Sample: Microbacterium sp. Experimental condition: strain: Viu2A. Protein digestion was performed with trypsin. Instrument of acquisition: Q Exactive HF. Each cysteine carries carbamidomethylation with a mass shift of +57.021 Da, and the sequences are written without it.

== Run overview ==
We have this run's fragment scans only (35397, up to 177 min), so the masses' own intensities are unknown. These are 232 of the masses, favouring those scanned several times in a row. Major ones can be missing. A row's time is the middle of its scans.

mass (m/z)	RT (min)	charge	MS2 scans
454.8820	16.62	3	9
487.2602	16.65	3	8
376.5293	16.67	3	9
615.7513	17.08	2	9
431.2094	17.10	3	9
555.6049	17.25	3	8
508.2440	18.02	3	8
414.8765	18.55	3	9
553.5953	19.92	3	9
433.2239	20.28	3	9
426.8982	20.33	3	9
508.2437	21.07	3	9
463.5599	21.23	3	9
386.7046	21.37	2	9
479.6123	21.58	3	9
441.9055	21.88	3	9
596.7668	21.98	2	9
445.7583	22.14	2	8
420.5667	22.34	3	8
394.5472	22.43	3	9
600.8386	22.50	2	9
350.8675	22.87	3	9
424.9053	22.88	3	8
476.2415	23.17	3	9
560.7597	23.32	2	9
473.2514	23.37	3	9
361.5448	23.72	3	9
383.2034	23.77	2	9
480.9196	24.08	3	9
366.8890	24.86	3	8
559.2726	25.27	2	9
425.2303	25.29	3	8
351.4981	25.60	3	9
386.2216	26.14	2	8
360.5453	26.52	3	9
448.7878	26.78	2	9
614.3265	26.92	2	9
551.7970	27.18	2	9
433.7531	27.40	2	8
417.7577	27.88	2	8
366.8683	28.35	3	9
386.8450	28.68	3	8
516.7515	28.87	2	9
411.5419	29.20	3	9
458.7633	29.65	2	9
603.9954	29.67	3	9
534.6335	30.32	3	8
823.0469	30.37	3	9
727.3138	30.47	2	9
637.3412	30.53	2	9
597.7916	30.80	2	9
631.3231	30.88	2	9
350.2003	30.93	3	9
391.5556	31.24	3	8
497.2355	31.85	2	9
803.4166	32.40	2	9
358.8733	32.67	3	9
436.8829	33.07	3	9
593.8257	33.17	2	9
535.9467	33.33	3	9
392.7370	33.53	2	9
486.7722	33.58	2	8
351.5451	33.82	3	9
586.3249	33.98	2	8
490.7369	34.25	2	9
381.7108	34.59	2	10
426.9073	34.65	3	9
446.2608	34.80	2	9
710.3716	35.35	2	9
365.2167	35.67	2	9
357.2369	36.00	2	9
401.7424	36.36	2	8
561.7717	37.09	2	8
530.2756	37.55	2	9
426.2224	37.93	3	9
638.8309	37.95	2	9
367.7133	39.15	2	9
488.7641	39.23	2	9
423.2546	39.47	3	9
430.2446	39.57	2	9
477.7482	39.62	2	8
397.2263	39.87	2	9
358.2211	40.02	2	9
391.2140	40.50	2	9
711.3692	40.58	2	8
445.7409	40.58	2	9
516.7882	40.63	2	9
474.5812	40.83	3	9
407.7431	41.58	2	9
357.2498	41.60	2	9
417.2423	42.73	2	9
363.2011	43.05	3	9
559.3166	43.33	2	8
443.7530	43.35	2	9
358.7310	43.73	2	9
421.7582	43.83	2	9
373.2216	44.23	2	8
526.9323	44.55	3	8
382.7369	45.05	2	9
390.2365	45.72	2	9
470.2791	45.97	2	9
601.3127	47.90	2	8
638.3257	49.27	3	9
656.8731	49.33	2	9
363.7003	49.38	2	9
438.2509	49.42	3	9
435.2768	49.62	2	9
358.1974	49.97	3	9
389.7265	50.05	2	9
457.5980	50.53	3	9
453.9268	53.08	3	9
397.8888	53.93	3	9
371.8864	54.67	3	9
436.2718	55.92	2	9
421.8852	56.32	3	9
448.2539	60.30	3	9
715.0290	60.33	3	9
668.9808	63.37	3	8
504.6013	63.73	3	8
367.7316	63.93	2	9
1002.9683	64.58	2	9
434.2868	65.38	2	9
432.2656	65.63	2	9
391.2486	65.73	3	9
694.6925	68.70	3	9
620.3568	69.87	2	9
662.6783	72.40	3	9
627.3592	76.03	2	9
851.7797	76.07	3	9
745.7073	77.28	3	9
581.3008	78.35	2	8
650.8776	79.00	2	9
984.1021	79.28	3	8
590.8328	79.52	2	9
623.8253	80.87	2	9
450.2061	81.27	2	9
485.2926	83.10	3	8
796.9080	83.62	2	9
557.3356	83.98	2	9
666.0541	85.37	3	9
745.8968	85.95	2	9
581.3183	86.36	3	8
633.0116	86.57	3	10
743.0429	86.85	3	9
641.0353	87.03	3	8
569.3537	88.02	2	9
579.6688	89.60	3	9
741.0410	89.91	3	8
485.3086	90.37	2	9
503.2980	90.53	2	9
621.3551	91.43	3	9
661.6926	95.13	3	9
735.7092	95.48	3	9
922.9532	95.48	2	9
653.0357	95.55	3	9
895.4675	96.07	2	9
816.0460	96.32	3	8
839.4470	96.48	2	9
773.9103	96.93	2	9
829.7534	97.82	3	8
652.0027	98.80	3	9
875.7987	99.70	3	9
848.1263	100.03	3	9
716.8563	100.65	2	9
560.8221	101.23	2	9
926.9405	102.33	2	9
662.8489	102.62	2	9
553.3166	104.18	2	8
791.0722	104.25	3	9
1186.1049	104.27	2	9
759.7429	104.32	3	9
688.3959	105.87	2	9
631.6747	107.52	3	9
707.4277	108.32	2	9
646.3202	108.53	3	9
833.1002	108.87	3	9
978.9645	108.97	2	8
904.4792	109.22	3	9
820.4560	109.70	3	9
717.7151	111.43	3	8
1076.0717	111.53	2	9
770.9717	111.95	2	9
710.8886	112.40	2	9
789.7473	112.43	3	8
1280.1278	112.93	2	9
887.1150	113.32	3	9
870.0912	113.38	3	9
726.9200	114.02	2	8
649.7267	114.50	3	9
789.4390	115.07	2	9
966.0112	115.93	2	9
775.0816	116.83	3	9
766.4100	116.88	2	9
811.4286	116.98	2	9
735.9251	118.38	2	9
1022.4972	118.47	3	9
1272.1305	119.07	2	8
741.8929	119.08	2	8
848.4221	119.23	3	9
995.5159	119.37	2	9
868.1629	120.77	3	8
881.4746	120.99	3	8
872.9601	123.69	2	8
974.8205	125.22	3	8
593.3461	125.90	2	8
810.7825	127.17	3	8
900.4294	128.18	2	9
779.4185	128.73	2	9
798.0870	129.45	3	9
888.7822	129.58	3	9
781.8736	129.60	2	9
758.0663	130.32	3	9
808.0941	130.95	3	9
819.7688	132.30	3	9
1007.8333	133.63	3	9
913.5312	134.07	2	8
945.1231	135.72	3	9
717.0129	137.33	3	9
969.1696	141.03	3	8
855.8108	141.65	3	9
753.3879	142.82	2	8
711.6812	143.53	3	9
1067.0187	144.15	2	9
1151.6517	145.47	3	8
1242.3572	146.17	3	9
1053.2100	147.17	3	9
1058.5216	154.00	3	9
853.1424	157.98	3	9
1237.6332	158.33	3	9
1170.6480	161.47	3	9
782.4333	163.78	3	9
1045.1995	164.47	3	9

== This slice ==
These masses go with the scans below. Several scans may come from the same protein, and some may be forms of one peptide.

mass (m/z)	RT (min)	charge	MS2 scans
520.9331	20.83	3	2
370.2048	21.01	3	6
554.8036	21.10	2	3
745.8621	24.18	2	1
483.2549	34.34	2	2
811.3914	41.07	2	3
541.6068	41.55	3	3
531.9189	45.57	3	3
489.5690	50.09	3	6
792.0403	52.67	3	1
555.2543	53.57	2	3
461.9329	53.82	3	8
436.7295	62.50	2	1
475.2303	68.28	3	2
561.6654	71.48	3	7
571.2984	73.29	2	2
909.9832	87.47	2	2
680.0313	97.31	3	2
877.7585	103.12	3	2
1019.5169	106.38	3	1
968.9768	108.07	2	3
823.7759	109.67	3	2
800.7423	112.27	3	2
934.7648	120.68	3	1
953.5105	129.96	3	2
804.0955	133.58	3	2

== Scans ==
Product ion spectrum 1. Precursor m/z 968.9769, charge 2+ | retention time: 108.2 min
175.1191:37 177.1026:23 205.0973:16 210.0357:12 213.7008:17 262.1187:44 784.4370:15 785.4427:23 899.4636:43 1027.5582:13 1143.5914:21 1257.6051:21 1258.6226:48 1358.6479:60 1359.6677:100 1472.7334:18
Fragment assignments: 175.1191 y1 | 784.4370 y6 | 899.4636 y7 | 1027.5582 y8 | 1257.6051 y10 | 1358.6479 y11 | 205.0973 b2 | 177.1026 a2 | 262.1187 internal FN
Top candidate: GFFNLTDDKDSYFVLR (prob. 90%)
Protein: Uncharacterized protein (F6W70_09220, A0A4Y4B7N7, Microbacterium maritypicum)

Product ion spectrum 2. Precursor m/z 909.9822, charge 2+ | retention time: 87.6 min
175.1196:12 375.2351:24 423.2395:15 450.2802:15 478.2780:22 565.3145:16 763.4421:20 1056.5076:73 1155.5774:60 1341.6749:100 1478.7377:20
Fragment assignments: 175.1196 y1 | 375.2351 y3 | 1056.5076 y10 | 1155.5774 y11 | 1341.6749 y13 | 1478.7377 y14 | 478.2780 b5 | 565.3145 b6 | 763.4421 b8 | 450.2802 a5
Top candidate: VGAIHSVVFGGFSADSLR (prob. 80%); IGAVHSVVFGGFSADSLR (prob. 10%)
Another sequence also explains some of the peaks.
Protein: Acetyl-coenzyme A synthetase (acsA, A0A4Y4B1X9, Microbacterium maritypicum), if the peptide is right

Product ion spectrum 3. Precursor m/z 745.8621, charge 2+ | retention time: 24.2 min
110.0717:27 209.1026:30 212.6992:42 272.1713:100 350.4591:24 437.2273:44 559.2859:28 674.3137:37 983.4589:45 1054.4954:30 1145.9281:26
Fragment assignments: 272.1713 y2 | 559.2859 y5 | 674.3137 y6 | 983.4589 y9 | 1054.4954 y10 | 437.2273 b3 | 209.1026 internal HA | 110.0717 immonium H
Top candidate: LWHAATHN[Deamidated]GTEPR (prob. 90%)
Protein: Uncharacterized protein (F6W70_09220, A0A4Y4B7N7, Microbacterium maritypicum)

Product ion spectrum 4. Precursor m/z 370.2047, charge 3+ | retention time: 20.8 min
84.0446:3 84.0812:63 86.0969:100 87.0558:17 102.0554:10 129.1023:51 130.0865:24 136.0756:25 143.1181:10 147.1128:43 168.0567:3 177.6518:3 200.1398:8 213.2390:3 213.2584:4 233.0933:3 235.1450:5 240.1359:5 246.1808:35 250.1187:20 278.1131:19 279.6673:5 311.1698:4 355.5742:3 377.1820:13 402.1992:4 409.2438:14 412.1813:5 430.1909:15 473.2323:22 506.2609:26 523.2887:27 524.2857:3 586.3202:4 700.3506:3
Fragment assignments: 147.1128 y1 | 246.1808 y2 | 409.2438 y3 | 523.2887 y4 | 200.1398 b2 | 473.2323 b5 | 586.3202 b6 | 700.3506 b7 | 129.1023 y1-H2O | 130.0865 y1-NH3 | 506.2609 y4-NH3 | 311.1698 b3-H2O | 250.1187 internal NY-CO | 278.1131 internal NY | 377.1820 internal NYV | 402.1992 internal KESG | 84.0446 immonium E-H2O | 84.0812 immonium K-NH3 | 86.0969 immonium L/I | 87.0558 immonium N | 102.0554 immonium E | 136.0756 immonium Y
Top candidate: AKESGLNYVK (prob. 99%)
Protein: Succinate--CoA ligase [ADP-forming] subunit beta (sucC, A0AAD3X1V0, Microbacterium maritypicum)

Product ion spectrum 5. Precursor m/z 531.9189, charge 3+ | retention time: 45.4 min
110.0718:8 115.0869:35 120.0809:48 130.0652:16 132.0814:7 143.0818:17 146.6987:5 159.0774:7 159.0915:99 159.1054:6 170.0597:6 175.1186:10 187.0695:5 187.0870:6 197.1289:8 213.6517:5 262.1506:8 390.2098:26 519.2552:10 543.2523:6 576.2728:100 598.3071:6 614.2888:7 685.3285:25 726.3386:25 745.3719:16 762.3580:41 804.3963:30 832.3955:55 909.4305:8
Fragment assignments: 175.1186 y1 | 262.1506 y2 | 390.2098 y3 | 519.2552 y4 | 576.2728 y5 | 762.3580 y6 | 909.4305 y7 | 726.3386 y12++ | 143.0818 b2 | 614.2888 b6 | 685.3285 b7 | 832.3955 b8 | 115.0869 a2 | 804.3963 a8 | 159.0774 internal AD-CO | 187.0695 internal AD | 120.0809 immonium F | 159.0915 immonium W
Top candidate: AAADREAFWGEQSR (prob. 99%)
Protein: Acetyl-coenzyme A synthetase (acsA, A0A4Y4B1X9, Microbacterium maritypicum)

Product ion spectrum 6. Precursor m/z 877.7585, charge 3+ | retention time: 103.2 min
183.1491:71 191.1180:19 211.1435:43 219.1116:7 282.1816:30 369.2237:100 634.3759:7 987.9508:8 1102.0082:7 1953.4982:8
Fragment assignments: 369.2237 y3 | 634.3759 y5 | 1102.0082 y19++ | 219.1116 b2 | 191.1180 a2 | 183.1491 internal PL-CO | 211.1435 internal PL | 282.1816 internal APL
Top candidate: FAPLASAFGDIECNGFWNHKPPR (prob. 60%)
Protein: Uncharacterized protein (F6W70_09220, A0A4Y4B7N7, Microbacterium maritypicum), if the peptide is right

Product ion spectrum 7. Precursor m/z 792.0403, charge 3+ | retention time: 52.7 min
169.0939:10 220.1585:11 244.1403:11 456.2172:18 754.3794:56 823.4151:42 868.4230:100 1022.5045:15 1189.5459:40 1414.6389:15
Fragment assignments: 823.4151 y7 | 1189.5459 y11 | 244.1403 b2 | 456.2172 b4 | 754.3794 b8 | 868.4230 b9 | 1022.5045 b11 | 1414.6389 b15
Top candidate: SRPDVGAANPGYGDGHGFEETLK (prob. 90%)
Protein: Hemagglutinin (PWF71_10790, A0AAJ5SJY6, Microbacterium maritypicum)

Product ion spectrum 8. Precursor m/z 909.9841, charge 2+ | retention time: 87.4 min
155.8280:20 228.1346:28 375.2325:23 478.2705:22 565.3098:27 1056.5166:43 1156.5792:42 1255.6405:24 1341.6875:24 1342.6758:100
Fragment assignments: 375.2325 y3 | 1056.5166 y10 | 1341.6875 y13 | 228.1346 b3 | 478.2705 b5 | 565.3098 b6
Top candidate: VGAIHSVVFGGFSADSLR (prob. 85%)
Protein: Acetyl-coenzyme A synthetase (acsA, A0A4Y4B1X9, Microbacterium maritypicum)

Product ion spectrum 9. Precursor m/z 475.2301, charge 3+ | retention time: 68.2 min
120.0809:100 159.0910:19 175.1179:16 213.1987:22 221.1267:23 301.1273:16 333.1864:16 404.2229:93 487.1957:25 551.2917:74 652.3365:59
Fragment assignments: 175.1179 y1 | 333.1864 y3 | 404.2229 y4 | 551.2917 y5 | 652.3365 y6 | 301.1273 b2 | 487.1957 b4 | 120.0809 immonium F | 159.0910 immonium W
Top candidate: YHDAWVTFAASR (prob. 99%)
Protein: Aminopeptidase N (pepN, A0AAD3X676, Microbacterium maritypicum)

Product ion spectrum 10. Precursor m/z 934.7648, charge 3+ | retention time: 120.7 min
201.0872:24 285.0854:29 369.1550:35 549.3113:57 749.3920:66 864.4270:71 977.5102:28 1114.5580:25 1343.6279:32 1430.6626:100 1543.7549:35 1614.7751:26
Fragment assignments: 549.3113 y5 | 749.3920 y7 | 864.4270 y8 | 977.5102 y9 | 1114.5580 y10 | 1343.6279 y12 | 1430.6626 y13 | 1543.7549 y14 | 1614.7751 y15 | 201.0872 b2 | 369.1550 b3-H2O
Top candidate: EAWDSAWNDLALSNDHLDAEIGGFR (prob. 90%)
Protein: Aminopeptidase N (pepN, A0AAD3X676, Microbacterium maritypicum)

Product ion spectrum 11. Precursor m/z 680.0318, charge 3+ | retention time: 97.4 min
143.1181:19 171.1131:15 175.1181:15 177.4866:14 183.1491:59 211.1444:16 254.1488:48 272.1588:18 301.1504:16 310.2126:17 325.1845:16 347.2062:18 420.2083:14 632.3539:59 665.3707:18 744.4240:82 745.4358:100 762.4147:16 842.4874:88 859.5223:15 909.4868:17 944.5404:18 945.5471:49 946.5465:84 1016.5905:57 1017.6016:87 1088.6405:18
Fragment assignments: 175.1181 y1 | 420.2083 y3 | 632.3539 y5 | 745.4358 y6 | 842.4874 y7 | 762.4147 b6 | 909.4868 b7 | 310.2126 internal PIV
Top candidate: LRELYSFEGTPIVINMR (prob. 90%)
Protein: GTPase Der (der, A0A4Y4BCM1, Microbacterium maritypicum)

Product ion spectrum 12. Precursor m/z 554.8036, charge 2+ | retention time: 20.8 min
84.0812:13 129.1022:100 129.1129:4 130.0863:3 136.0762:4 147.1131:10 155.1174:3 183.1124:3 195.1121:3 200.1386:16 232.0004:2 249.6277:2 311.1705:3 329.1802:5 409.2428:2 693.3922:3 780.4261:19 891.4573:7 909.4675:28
The same neutral mass as scan 4, in a different charge state and at about the same time. Recurring here: scan 4's b2, y1 and y3.
Fragment assignments: 147.1131 y1 | 409.2428 y3 | 693.3922 y6 | 780.4261 y7 | 909.4675 y8 | 200.1386 b2 | 329.1802 b3 | 129.1022 y1-H2O | 130.0863 y1-NH3 | 891.4573 y8-H2O | 183.1124 b2-NH3 | 311.1705 b3-H2O | 84.0812 immonium K-NH3 | 136.0762 immonium Y
Top candidate: AKESGLNYVK (prob. 99%)
Protein: Succinate--CoA ligase [ADP-forming] subunit beta (sucC, A0AAD3X1V0, Microbacterium maritypicum)

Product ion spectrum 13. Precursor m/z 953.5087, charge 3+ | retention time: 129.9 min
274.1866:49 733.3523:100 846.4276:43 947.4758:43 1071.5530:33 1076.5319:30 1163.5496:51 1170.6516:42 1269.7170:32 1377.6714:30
Fragment assignments: 274.1866 y2 | 733.3523 y6 | 846.4276 y7 | 947.4758 y8 | 1076.5319 y9 | 1163.5496 y10 | 1377.6714 y12 | 1071.5530 b11 | 1170.6516 b12 | 1269.7170 b13
Top candidate: TSAALEKAEVAVVVLDVSETISEQDVR (prob. 90%)
Protein: GTPase Der (der, A0A4Y4BCM1, Microbacterium maritypicum)

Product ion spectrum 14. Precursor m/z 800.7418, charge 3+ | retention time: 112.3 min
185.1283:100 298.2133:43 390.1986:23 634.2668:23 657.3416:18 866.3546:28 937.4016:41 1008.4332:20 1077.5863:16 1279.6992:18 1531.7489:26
Fragment assignments: 390.1986 y4 | 634.2668 y6 | 866.3546 y8 | 937.4016 y9 | 1008.4332 y10 | 1531.7489 y15 | 185.1283 b2 | 298.2133 b3 | 1279.6992 b12
Top candidate: AILAEYAHPLVTLAATMDEGADK (prob. 90%)
Protein: Succinate--CoA ligase [ADP-forming] subunit beta (sucC, A0AAD3X1V0, Microbacterium maritypicum)

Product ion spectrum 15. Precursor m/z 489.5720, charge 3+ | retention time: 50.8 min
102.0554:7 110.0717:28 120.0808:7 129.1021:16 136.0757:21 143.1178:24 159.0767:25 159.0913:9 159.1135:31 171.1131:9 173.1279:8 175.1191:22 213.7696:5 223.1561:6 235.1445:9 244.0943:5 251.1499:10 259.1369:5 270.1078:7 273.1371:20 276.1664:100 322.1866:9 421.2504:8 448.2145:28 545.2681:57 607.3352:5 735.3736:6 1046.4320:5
Fragment assignments: 175.1191 y1 | 276.1664 y2 | 448.2145 y4 | 545.2681 y5 | 273.1371 y5++ | 171.1131 b2 | 607.3352 b5 | 259.1369 y2-NH3 | 143.1178 a2 | 223.1561 internal LH-CO | 251.1499 internal LH | 270.1078 internal PGD | 322.1866 internal ALH | 102.0554 immonium E | 110.0717 immonium H | 159.0913 immonium W
Top candidate: VALHWEGEPGDTR (prob. 99%)
Protein: Acetyl-coenzyme A synthetase (acsA, A0A4Y4B1X9, Microbacterium maritypicum)

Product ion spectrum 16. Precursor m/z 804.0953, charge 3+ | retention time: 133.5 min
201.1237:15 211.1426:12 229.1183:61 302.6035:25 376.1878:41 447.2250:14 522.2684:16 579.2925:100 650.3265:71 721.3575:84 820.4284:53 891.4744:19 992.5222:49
Fragment assignments: 522.2684 y4 | 579.2925 y5 | 650.3265 y6 | 721.3575 y7 | 820.4284 y8 | 891.4744 y9 | 992.5222 y10 | 229.1183 b2 | 376.1878 b3 | 447.2250 b4 | 201.1237 a2 | 211.1426 internal LP
Top candidate: VEFAPTLPISSYITAVAAGPYSR (prob. 90%)
Protein: Aminopeptidase N (pepN, A0AAD3X676, Microbacterium maritypicum)

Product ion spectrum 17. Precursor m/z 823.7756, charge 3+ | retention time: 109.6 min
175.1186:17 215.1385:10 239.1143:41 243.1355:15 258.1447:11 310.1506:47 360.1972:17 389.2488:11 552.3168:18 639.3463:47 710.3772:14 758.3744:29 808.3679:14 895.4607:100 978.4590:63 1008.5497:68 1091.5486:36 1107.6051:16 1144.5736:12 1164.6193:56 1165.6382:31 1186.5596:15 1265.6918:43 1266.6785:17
Fragment assignments: 175.1186 y1 | 389.2488 y3 | 552.3168 y4 | 639.3463 y5 | 710.3772 y6 | 895.4607 y8 | 1008.5497 y9 | 1107.6051 y10 | 1164.6193 y11 | 1265.6918 y12 | 239.1143 b2 | 310.1506 b3 | 808.3679 b8 | 978.4590 b10 | 1091.5486 b11 | 215.1385 internal LT | 258.1447 internal TGV
Top candidate: THAPAESNIGLLTGVLANASYTIR (prob. 99%)
Protein: Aminopeptidase N (pepN, A0AAD3X676, Microbacterium maritypicum)

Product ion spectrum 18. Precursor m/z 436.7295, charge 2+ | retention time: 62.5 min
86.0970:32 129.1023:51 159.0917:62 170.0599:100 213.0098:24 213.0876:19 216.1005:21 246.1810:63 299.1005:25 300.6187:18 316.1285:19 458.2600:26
Fragment assignments: 246.1810 y2 | 458.2600 y4 | 316.1285 b2 | 129.1023 y1-H2O | 159.0917 immonium W
Top candidate: WEVPDVK (prob. 99%)
Protein: DUF262 domain-containing protein (PWF71_07480, A0AAJ5VE26, Microbacterium maritypicum)

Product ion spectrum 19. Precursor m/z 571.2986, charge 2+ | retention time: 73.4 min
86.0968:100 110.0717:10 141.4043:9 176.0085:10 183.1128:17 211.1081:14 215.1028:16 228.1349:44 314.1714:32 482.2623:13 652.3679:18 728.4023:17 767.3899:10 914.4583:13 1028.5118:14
Fragment assignments: 482.2623 y4 | 652.3679 y6 | 767.3899 y7 | 914.4583 y8 | 1028.5118 y9 | 228.1349 b2 | 211.1081 b2-NH3 | 86.0968 immonium L/I
Top candidate: LNFDGITYAK (prob. 99%)
Protein: Aminopeptidase N (pepN, A0AAD3X676, Microbacterium maritypicum)

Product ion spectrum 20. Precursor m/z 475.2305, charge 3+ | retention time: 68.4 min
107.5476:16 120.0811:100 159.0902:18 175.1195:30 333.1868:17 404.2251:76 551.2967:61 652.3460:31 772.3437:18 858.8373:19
Same precursor as scan 9 and at about the same time. The peaks in common include scan 9's y1, y3, y4, y5 and y6.
Fragment assignments: 175.1195 y1 | 333.1868 y3 | 404.2251 y4 | 551.2967 y5 | 652.3460 y6 | 772.3437 b6 | 120.0811 immonium F | 159.0902 immonium W
Top candidate: YHDAWVTFAASR (prob. 90%)
Protein: Aminopeptidase N (pepN, A0AAD3X676, Microbacterium maritypicum)

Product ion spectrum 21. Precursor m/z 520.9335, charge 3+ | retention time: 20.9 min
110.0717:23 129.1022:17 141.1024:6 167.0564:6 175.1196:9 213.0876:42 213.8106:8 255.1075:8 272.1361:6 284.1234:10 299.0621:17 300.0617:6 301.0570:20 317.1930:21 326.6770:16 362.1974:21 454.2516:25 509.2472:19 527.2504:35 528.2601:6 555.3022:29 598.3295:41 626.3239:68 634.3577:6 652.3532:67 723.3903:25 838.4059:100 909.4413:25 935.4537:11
Fragment assignments: 175.1196 y1 | 317.1930 y3 | 454.2516 y4 | 555.3022 y5 | 652.3532 y6 | 326.6770 y6++ | 935.4537 y9 | 272.1361 b2 | 527.2504 b5 | 626.3239 b6 | 723.3903 b7 | 362.1974 b7++ | 838.4059 b8 | 909.4413 b9 | 255.1075 b2-NH3 | 509.2472 b5-H2O | 598.3295 a6 | 213.0876 internal PD | 284.1234 internal PDA | 110.0717 immonium H
Top candidate: DRPASVPDAPTHAAR (prob. 99%)
Protein: LLM class flavin-dependent oxidoreductase (F6W70_06900, A0AAD3X4C8, Microbacterium maritypicum)

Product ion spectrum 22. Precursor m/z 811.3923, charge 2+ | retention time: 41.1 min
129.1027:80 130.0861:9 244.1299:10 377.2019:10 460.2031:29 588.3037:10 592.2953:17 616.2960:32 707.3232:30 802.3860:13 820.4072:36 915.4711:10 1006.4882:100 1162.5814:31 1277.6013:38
Fragment assignments: 377.2019 y3 | 592.2953 y5 | 707.3232 y6 | 820.4072 y7 | 1006.4882 y8 | 1162.5814 y10 | 1277.6013 y11 | 460.2031 b4 | 616.2960 b6 | 802.3860 b7 | 915.4711 b8 | 129.1027 y1-H2O | 130.0861 y1-NH3 | 588.3037 a6 | 244.1299 internal DK
Top candidate: TDKDGVWIDSQTEK (prob. 99%)
Protein: Uncharacterized protein (F6W70_09220, A0A4Y4B7N7, Microbacterium maritypicum)

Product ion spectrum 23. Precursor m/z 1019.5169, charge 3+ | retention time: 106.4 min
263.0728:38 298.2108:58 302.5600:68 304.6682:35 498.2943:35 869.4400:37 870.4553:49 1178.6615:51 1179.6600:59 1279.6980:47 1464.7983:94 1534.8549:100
Fragment assignments: 298.2108 b3 | 498.2943 b5 | 869.4400 b8 | 1178.6615 b11 | 1279.6980 b12 | 1534.8549 b15 | 1179.6600 b11 13C
Top candidate: AILAEYAHPLVTLAATM[Oxidation]DEGADKAAELANA (prob. 60%)
Protein: Succinate--CoA ligase [ADP-forming] subunit beta (sucC, A0AAD3X1V0, Microbacterium maritypicum), if the peptide is right

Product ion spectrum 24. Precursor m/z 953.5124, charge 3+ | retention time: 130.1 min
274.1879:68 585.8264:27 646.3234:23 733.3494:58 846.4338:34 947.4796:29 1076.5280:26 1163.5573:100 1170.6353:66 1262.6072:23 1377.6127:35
Same precursor as scan 13 and at about the same time. Shared peaks include that scan's b12, y2, y6, y7, y8, y9 and y10.
Fragment assignments: 274.1879 y2 | 646.3234 y5 | 733.3494 y6 | 846.4338 y7 | 947.4796 y8 | 1076.5280 y9 | 1163.5573 y10 | 1262.6072 y11 | 1170.6353 b12 | 585.8264 b12++
Top candidate: TSAALEKAEVAVVVLDVSETISEQDVR (prob. 90%)
Protein: GTPase Der (der, A0A4Y4BCM1, Microbacterium maritypicum)

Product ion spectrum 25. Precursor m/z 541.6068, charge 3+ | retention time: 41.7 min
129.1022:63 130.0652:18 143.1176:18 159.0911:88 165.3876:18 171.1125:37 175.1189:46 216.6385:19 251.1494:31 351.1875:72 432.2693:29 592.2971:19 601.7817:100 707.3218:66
Compared with scan 15, this peptide measures about 156.10 Da heavier. Recurring here: that scan's b2 and y1. Shifted by that mass, divided by the ion's charge: that scan's y2 to 432.2693 (y3 here), y5++ to 351.1875 (y6++ here).
Fragment assignments: 175.1189 y1 | 432.2693 y3 | 216.6385 y3++ | 351.1875 y6++ | 601.7817 y10++ | 171.1125 b2 | 143.1176 a2 | 251.1494 internal LH | 159.0911 immonium W
Top candidate: VALHWEGEPGDTRR (prob. 90%)
Protein: Acetyl-coenzyme A synthetase (acsA, A0A4Y4B1X9, Microbacterium maritypicum)

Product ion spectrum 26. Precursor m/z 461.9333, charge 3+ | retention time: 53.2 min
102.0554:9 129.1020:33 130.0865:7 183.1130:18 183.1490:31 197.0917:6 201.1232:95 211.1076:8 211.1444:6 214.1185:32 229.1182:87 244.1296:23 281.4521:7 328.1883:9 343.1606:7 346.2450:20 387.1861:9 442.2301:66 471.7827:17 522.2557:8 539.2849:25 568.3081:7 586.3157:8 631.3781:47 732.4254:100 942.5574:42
Fragment assignments: 346.2450 y3 | 631.3781 y6 | 732.4254 y7 | 942.5574 y9 | 471.7827 y9++ | 229.1182 b2 | 328.1883 b3 | 442.2301 b4 | 539.2849 b5 | 129.1020 y1-H2O | 130.0865 y1-NH3 | 211.1076 b2-H2O | 522.2557 b5-NH3 | 201.1232 a2 | 183.1490 internal PL-CO | 211.1444 internal PL | 214.1185 internal VN | 244.1296 internal DK | 343.1606 internal EVN | 387.1861 internal TGID | 102.0554 immonium E
Top candidate: VEVNPLTGIDKAK (prob. 99%)
Protein: Succinate--CoA ligase [ADP-forming] subunit beta (sucC, A0AAD3X1V0, Microbacterium maritypicum)

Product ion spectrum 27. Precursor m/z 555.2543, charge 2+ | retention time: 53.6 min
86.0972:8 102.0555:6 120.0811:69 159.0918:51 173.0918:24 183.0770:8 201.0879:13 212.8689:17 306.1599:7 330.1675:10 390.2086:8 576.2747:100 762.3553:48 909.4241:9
Against scan 5, this peptide measures about 484.24 Da lighter. Recurring here: that scan's y3, y5, y6 and y7. Moved by the same mass: that scan's b7 to 201.0879 (b2 here).
Fragment assignments: 390.2086 y3 | 576.2747 y5 | 762.3553 y6 | 909.4241 y7 | 201.0879 b2 | 183.0770 b2-H2O | 102.0555 a1 | 173.0918 a2 | 120.0811 immonium F | 159.0918 immonium W
Top candidate: EAFWGEQSR (prob. 99%)
Protein: Acetyl-coenzyme A synthetase (acsA, A0A4Y4B1X9, Microbacterium maritypicum)

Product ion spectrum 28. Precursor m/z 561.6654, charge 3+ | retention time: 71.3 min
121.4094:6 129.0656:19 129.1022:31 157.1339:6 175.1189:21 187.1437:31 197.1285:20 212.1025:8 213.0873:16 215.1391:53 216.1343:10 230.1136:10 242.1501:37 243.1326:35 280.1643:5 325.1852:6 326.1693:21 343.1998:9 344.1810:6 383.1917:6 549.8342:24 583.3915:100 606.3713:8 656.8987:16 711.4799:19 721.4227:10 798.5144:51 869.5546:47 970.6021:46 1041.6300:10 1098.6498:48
Fragment assignments: 175.1189 y1 | 583.3915 y5 | 711.4799 y6 | 798.5144 y7 | 869.5546 y8 | 970.6021 y9 | 1041.6300 y10 | 1098.6498 y11 | 549.8342 y11++ | 606.3713 y12++ | 656.8987 y13++ | 721.4227 y14++ | 129.0656 b2 | 242.1501 b3 | 187.1437 internal TL-CO | 197.1285 internal TL-H2O | 212.1025 internal GAT-H2O | 215.1391 internal TL | 216.1343 internal SK | 230.1136 internal GAT | 243.1326 internal LE | 326.1693 internal LET-H2O | 343.1998 internal TLGA | 344.1810 internal LET
Top candidate: GALETLGATASKPLVVR (prob. 99%)
Protein: Succinate--CoA ligase [ADP-forming] subunit beta (sucC, A0AAD3X1V0, Microbacterium maritypicum)

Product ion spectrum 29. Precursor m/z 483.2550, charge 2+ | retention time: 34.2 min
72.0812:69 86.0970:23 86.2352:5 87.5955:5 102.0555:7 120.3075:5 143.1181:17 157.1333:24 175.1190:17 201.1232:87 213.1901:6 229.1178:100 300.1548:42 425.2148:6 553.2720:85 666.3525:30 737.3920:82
Fragment assignments: 175.1190 y1 | 425.2148 y3 | 553.2720 y5 | 666.3525 y6 | 737.3920 y7 | 229.1178 b2 | 300.1548 b3 | 201.1232 a2 | 72.0812 immonium V | 86.0970 immonium L/I | 102.0555 immonium E
Top candidate: VEAIGAYSR (prob. 99%)
Protein: Aminopeptidase N (pepN, A0AAD3X676, Microbacterium maritypicum)

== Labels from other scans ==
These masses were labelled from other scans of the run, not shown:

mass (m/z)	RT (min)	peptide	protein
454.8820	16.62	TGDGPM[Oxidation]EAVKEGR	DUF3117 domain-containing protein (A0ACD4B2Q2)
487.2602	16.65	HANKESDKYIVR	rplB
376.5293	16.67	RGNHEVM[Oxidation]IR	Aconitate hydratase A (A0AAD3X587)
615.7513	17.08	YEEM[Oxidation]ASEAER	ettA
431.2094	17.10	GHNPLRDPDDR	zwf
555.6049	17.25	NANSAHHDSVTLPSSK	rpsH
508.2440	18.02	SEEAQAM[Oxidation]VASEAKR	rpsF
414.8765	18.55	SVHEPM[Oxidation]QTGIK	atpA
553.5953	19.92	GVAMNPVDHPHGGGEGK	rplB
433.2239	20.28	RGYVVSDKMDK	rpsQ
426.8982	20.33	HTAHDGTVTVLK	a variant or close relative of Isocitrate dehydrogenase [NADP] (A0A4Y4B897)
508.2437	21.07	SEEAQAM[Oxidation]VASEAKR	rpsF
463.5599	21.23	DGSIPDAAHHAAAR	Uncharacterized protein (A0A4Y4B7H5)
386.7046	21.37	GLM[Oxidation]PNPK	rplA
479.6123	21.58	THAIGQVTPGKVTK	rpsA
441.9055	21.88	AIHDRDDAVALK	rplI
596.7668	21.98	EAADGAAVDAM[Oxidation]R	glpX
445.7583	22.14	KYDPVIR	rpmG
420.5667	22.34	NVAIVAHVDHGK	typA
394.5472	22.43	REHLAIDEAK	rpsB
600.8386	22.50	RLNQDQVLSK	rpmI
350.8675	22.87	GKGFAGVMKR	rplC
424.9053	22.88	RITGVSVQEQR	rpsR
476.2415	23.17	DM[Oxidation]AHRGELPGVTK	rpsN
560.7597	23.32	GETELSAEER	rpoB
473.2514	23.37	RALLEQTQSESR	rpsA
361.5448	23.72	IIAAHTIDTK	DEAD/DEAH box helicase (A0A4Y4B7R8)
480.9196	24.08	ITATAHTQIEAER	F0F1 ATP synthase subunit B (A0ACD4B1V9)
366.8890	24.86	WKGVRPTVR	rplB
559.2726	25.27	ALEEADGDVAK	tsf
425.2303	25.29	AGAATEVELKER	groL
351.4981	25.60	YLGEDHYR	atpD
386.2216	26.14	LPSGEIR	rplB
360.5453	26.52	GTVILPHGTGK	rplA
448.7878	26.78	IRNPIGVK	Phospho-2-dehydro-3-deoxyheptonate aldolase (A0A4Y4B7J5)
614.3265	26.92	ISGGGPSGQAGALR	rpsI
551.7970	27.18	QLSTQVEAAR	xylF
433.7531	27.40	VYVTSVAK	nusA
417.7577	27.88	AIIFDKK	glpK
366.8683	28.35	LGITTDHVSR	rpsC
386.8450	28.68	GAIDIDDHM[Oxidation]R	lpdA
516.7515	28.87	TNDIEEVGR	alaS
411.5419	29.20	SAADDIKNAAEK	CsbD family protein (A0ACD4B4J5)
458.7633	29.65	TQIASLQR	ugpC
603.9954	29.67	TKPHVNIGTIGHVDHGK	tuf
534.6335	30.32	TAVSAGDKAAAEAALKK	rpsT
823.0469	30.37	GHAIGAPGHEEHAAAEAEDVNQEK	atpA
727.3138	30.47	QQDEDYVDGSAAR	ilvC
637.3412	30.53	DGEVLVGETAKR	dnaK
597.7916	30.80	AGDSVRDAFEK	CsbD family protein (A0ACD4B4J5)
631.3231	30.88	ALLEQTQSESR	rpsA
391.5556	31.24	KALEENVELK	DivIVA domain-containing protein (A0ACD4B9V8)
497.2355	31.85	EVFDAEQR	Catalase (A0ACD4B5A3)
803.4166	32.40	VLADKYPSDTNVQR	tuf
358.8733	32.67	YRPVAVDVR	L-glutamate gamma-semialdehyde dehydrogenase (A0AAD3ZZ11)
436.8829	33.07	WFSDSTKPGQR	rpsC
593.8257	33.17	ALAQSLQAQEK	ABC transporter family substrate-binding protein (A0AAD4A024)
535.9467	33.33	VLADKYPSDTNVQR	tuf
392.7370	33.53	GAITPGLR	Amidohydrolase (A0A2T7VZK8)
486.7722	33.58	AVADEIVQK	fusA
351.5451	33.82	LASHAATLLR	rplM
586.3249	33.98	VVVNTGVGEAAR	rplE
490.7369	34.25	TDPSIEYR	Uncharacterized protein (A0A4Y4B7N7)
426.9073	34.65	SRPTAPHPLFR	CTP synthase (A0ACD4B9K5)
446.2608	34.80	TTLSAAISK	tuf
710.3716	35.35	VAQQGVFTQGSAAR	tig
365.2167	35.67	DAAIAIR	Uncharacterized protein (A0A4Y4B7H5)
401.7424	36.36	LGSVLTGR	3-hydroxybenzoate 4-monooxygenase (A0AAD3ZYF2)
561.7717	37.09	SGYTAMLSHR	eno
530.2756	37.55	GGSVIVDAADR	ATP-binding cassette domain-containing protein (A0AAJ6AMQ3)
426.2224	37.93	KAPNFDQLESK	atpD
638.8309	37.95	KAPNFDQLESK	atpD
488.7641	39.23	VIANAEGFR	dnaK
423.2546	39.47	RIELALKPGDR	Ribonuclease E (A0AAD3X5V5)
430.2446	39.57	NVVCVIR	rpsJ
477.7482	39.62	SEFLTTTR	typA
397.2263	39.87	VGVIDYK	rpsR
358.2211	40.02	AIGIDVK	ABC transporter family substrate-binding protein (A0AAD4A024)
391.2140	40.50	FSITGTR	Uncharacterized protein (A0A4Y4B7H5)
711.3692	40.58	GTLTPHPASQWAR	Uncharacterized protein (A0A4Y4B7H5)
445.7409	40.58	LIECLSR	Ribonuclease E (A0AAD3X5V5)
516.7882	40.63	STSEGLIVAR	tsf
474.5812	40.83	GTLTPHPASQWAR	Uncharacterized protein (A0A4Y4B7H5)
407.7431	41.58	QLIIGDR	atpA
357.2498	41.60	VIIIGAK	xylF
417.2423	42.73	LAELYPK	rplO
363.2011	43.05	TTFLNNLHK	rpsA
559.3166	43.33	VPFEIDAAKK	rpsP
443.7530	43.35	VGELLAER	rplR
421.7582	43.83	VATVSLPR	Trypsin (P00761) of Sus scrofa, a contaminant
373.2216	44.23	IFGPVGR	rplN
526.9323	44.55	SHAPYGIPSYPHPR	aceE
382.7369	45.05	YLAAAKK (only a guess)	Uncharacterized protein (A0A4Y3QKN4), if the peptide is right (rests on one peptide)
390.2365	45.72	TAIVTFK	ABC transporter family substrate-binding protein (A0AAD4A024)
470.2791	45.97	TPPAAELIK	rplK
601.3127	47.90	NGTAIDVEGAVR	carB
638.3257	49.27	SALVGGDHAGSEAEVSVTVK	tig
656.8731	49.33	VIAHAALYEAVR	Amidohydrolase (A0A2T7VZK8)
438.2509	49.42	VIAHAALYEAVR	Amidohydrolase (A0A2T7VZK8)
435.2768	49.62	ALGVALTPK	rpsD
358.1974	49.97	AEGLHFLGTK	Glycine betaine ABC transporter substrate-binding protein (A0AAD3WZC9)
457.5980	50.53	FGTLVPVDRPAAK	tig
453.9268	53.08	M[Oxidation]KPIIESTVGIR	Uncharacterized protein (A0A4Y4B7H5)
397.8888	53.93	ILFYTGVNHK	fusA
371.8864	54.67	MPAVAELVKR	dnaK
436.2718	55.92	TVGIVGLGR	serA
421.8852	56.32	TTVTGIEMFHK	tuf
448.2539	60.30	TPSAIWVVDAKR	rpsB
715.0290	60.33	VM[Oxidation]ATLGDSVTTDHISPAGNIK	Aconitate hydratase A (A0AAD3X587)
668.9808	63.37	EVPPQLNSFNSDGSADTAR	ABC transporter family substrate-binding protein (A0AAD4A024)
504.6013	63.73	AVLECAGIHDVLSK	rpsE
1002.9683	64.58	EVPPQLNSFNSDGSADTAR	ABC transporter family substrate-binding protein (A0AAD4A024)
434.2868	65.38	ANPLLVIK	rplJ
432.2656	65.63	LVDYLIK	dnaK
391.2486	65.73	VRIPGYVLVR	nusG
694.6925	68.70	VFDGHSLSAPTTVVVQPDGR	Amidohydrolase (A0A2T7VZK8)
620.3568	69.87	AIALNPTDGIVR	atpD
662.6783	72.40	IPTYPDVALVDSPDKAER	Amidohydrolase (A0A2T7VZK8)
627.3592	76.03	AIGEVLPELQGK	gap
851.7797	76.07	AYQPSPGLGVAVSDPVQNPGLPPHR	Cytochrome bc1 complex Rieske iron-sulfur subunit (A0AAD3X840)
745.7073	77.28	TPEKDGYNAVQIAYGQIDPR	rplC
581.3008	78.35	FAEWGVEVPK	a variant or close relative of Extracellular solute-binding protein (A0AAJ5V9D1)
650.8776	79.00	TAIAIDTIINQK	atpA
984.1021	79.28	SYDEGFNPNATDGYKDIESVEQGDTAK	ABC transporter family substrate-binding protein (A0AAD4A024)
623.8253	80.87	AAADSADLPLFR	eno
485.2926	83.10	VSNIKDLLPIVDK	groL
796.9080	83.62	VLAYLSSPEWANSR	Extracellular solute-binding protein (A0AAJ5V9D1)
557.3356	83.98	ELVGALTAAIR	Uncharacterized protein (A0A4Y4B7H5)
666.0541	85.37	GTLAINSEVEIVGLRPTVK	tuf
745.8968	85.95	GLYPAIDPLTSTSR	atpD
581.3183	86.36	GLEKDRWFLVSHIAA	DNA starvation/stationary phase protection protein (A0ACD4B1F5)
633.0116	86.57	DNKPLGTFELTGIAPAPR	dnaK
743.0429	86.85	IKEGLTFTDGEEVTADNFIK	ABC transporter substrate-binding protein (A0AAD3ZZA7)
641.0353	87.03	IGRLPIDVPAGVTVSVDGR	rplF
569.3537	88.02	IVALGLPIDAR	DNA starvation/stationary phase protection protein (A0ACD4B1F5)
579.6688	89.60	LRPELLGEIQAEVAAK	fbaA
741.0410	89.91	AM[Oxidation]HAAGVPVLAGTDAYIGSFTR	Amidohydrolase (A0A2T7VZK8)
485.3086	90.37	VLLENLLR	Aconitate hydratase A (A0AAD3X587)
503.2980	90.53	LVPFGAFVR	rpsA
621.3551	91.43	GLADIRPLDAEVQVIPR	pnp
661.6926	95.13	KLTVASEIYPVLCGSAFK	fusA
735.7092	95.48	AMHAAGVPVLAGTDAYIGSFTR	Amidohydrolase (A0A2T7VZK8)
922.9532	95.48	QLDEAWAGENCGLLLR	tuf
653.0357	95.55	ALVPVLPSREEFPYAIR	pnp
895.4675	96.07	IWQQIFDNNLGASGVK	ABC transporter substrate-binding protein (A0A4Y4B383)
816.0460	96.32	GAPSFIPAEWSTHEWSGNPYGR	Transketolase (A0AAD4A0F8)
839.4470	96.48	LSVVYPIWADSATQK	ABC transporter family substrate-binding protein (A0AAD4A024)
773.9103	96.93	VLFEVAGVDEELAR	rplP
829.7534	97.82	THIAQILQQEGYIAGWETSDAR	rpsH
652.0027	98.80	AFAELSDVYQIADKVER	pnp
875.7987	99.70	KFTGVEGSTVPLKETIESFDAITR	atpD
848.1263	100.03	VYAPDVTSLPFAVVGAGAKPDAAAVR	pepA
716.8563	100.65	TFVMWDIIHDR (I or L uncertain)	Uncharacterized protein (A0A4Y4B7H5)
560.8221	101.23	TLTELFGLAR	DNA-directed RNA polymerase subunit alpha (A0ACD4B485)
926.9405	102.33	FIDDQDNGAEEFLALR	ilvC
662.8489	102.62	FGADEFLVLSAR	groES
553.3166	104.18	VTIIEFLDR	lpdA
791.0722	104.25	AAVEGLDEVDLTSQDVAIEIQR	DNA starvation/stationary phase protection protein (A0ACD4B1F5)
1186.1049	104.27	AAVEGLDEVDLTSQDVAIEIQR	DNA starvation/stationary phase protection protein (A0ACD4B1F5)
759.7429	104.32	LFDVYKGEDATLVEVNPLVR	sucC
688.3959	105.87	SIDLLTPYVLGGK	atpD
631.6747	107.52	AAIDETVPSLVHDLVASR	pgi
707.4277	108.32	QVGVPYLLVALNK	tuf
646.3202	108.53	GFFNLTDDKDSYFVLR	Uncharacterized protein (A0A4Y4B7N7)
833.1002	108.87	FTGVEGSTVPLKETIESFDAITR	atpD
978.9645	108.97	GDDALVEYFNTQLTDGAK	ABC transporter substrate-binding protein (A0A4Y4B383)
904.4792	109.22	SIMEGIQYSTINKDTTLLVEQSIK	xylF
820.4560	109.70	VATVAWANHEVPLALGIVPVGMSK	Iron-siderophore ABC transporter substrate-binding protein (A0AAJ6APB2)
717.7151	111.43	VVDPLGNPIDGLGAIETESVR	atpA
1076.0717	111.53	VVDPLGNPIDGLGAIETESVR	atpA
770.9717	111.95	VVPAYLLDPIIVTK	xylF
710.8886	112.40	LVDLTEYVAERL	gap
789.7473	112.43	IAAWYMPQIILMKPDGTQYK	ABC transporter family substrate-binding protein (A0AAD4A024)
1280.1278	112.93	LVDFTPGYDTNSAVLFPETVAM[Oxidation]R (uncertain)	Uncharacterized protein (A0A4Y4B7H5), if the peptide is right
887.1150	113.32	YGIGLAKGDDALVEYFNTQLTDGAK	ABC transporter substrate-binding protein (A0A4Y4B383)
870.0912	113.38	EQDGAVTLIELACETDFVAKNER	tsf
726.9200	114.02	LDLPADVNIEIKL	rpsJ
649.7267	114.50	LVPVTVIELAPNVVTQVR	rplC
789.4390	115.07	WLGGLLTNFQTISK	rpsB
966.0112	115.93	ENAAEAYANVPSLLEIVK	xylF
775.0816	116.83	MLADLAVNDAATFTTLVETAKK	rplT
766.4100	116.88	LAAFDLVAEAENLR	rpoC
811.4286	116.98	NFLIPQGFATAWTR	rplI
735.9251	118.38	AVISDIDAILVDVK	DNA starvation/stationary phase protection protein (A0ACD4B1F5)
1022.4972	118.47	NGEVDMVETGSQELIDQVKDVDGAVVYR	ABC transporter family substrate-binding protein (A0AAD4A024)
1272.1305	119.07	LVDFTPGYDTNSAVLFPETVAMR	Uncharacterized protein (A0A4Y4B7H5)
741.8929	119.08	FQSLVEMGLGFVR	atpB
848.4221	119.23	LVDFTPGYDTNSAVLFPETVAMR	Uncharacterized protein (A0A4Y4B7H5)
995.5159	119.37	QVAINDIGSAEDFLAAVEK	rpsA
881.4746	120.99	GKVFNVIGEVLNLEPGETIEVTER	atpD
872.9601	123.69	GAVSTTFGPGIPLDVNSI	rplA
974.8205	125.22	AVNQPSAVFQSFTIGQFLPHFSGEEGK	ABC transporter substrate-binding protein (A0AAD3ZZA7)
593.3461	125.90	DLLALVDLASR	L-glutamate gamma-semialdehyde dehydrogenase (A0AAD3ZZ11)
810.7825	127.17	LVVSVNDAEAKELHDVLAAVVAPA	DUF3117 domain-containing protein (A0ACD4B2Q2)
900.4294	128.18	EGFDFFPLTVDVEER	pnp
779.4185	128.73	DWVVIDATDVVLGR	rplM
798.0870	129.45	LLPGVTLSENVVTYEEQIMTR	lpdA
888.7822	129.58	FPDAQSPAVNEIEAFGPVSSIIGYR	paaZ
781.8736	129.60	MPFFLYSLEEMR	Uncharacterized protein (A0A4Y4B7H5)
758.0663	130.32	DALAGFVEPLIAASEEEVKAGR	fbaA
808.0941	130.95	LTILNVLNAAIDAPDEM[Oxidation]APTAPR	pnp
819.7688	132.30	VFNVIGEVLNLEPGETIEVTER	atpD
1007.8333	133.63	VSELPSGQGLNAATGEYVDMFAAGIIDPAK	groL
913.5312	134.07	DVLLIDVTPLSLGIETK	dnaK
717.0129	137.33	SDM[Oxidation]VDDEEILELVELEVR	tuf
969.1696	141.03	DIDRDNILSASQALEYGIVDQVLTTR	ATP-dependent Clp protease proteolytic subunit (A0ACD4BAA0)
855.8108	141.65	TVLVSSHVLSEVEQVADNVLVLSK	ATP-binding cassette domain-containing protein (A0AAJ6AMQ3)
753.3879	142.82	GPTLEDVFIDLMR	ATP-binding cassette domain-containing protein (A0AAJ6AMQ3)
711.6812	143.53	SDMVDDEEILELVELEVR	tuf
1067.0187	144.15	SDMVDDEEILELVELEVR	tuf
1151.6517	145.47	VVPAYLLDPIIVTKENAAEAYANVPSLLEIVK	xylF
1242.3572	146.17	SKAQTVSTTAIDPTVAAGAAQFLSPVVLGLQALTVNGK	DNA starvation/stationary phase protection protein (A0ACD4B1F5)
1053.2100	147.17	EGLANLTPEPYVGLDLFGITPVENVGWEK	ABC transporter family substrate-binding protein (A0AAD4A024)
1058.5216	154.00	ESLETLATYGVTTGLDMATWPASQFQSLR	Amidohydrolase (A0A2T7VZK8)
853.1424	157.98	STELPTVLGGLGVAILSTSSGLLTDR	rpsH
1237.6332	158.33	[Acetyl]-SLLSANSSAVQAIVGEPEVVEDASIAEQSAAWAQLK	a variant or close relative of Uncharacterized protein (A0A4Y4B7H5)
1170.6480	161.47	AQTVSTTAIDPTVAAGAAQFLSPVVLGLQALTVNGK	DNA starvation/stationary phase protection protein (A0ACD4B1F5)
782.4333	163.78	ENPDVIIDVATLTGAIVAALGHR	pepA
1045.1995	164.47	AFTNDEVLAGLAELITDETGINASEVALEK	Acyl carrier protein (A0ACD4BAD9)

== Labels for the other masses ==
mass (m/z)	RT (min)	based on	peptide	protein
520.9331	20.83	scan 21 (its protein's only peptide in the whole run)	DRPASVPDAPTHAAR	LLM class flavin-dependent oxidoreductase (A0AAD3X4C8) (rests on one peptide)
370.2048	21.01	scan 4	AKESGLNYVK	sucC
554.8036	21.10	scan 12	AKESGLNYVK	sucC
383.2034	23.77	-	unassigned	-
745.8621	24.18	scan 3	LWHAATHN[Deamidated]GTEPR	Uncharacterized protein (A0A4Y4B7N7)
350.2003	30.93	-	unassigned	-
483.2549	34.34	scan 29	VEAIGAYSR	pepN
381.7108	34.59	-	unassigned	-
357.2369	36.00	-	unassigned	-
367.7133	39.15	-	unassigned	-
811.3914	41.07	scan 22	TDKDGVWIDSQTEK	Uncharacterized protein (A0A4Y4B7N7)
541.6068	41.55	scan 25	VALHWEGEPGDTRR	acsA
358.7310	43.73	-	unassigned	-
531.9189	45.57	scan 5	AAADREAFWGEQSR	acsA
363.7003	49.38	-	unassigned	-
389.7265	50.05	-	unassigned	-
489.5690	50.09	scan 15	VALHWEGEPGDTR	acsA
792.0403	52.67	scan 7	SRPDVGAANPGYGDGHGFEETLK	Hemagglutinin (A0AAJ5SJY6)
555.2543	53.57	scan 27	EAFWGEQSR	acsA
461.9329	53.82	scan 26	VEVNPLTGIDKAK	sucC
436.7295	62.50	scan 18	WEVPDVK	DUF262 domain-containing protein (A0AAJ5VE26)
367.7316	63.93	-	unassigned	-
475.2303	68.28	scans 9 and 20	YHDAWVTFAASR	pepN
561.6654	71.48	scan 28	GALETLGATASKPLVVR	sucC
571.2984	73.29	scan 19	LNFDGITYAK	pepN
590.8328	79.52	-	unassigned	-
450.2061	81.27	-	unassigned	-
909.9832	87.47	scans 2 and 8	VGAIHSVVFGGFSADSLR	acsA
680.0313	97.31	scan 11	LRELYSFEGTPIVINMR	der
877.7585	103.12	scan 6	FAPLASAFGDIECNGFWNHKPPR (uncertain)	Uncharacterized protein (A0A4Y4B7N7), if the peptide is right
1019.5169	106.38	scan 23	AILAEYAHPLVTLAATM[Oxidation]DEGADKAAELANA (uncertain)	sucC, if the peptide is right
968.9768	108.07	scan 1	GFFNLTDDKDSYFVLR	Uncharacterized protein (A0A4Y4B7N7)
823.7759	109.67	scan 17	THAPAESNIGLLTGVLANASYTIR	pepN
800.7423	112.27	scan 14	AILAEYAHPLVTLAATMDEGADK	sucC
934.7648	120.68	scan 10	EAWDSAWNDLALSNDHLDAEIGGFR	pepN
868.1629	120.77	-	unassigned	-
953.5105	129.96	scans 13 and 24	TSAALEKAEVAVVVLDVSETISEQDVR	der
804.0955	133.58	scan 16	VEFAPTLPISSYITAVAAGPYSR	pepN
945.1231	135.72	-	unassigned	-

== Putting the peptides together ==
- Scans 1, 3 and 22: 3 peptides of Uncharacterized protein (F6W70_09220, A0A4Y4B7N7, Microbacterium maritypicum). These scans cover residues 68-81, 135-150 and 177-189 of its 257 residues. Scan 6 may belong here too.
- Scans 4, 12, 14, 26 and 28: 4 peptides of Succinate--CoA ligase [ADP-forming] subunit beta (sucC, A0AAD3X1V0, Microbacterium maritypicum). These scans cover residues 139-151, 238-247, 332-348 and 359-381 of its 388 residues. Scan 23 may belong here too.
- Scans 5, 8, 15, 25 and 27: 5 peptides of Acetyl-coenzyme A synthetase (acsA, A0A4Y4B1X9, Microbacterium maritypicum). These scans cover residues 35-48, 96-109 and 157-174 of its 655 residues. Scan 2 may belong here too.
- Scans 9, 10, 16, 17, 19, 20 and 29: 6 peptides of Aminopeptidase N (pepN, A0AAD3X676, Microbacterium maritypicum). These scans cover residues 96-104, 177-199, 339-350, 378-387, 576-599 and 721-745 of its 829 residues.
- Scans 11, 13 and 24: 2 peptides of GTPase Der (der, A0A4Y4BCM1, Microbacterium maritypicum). These scans cover residues 315-341 and 483-499 of its 506 residues.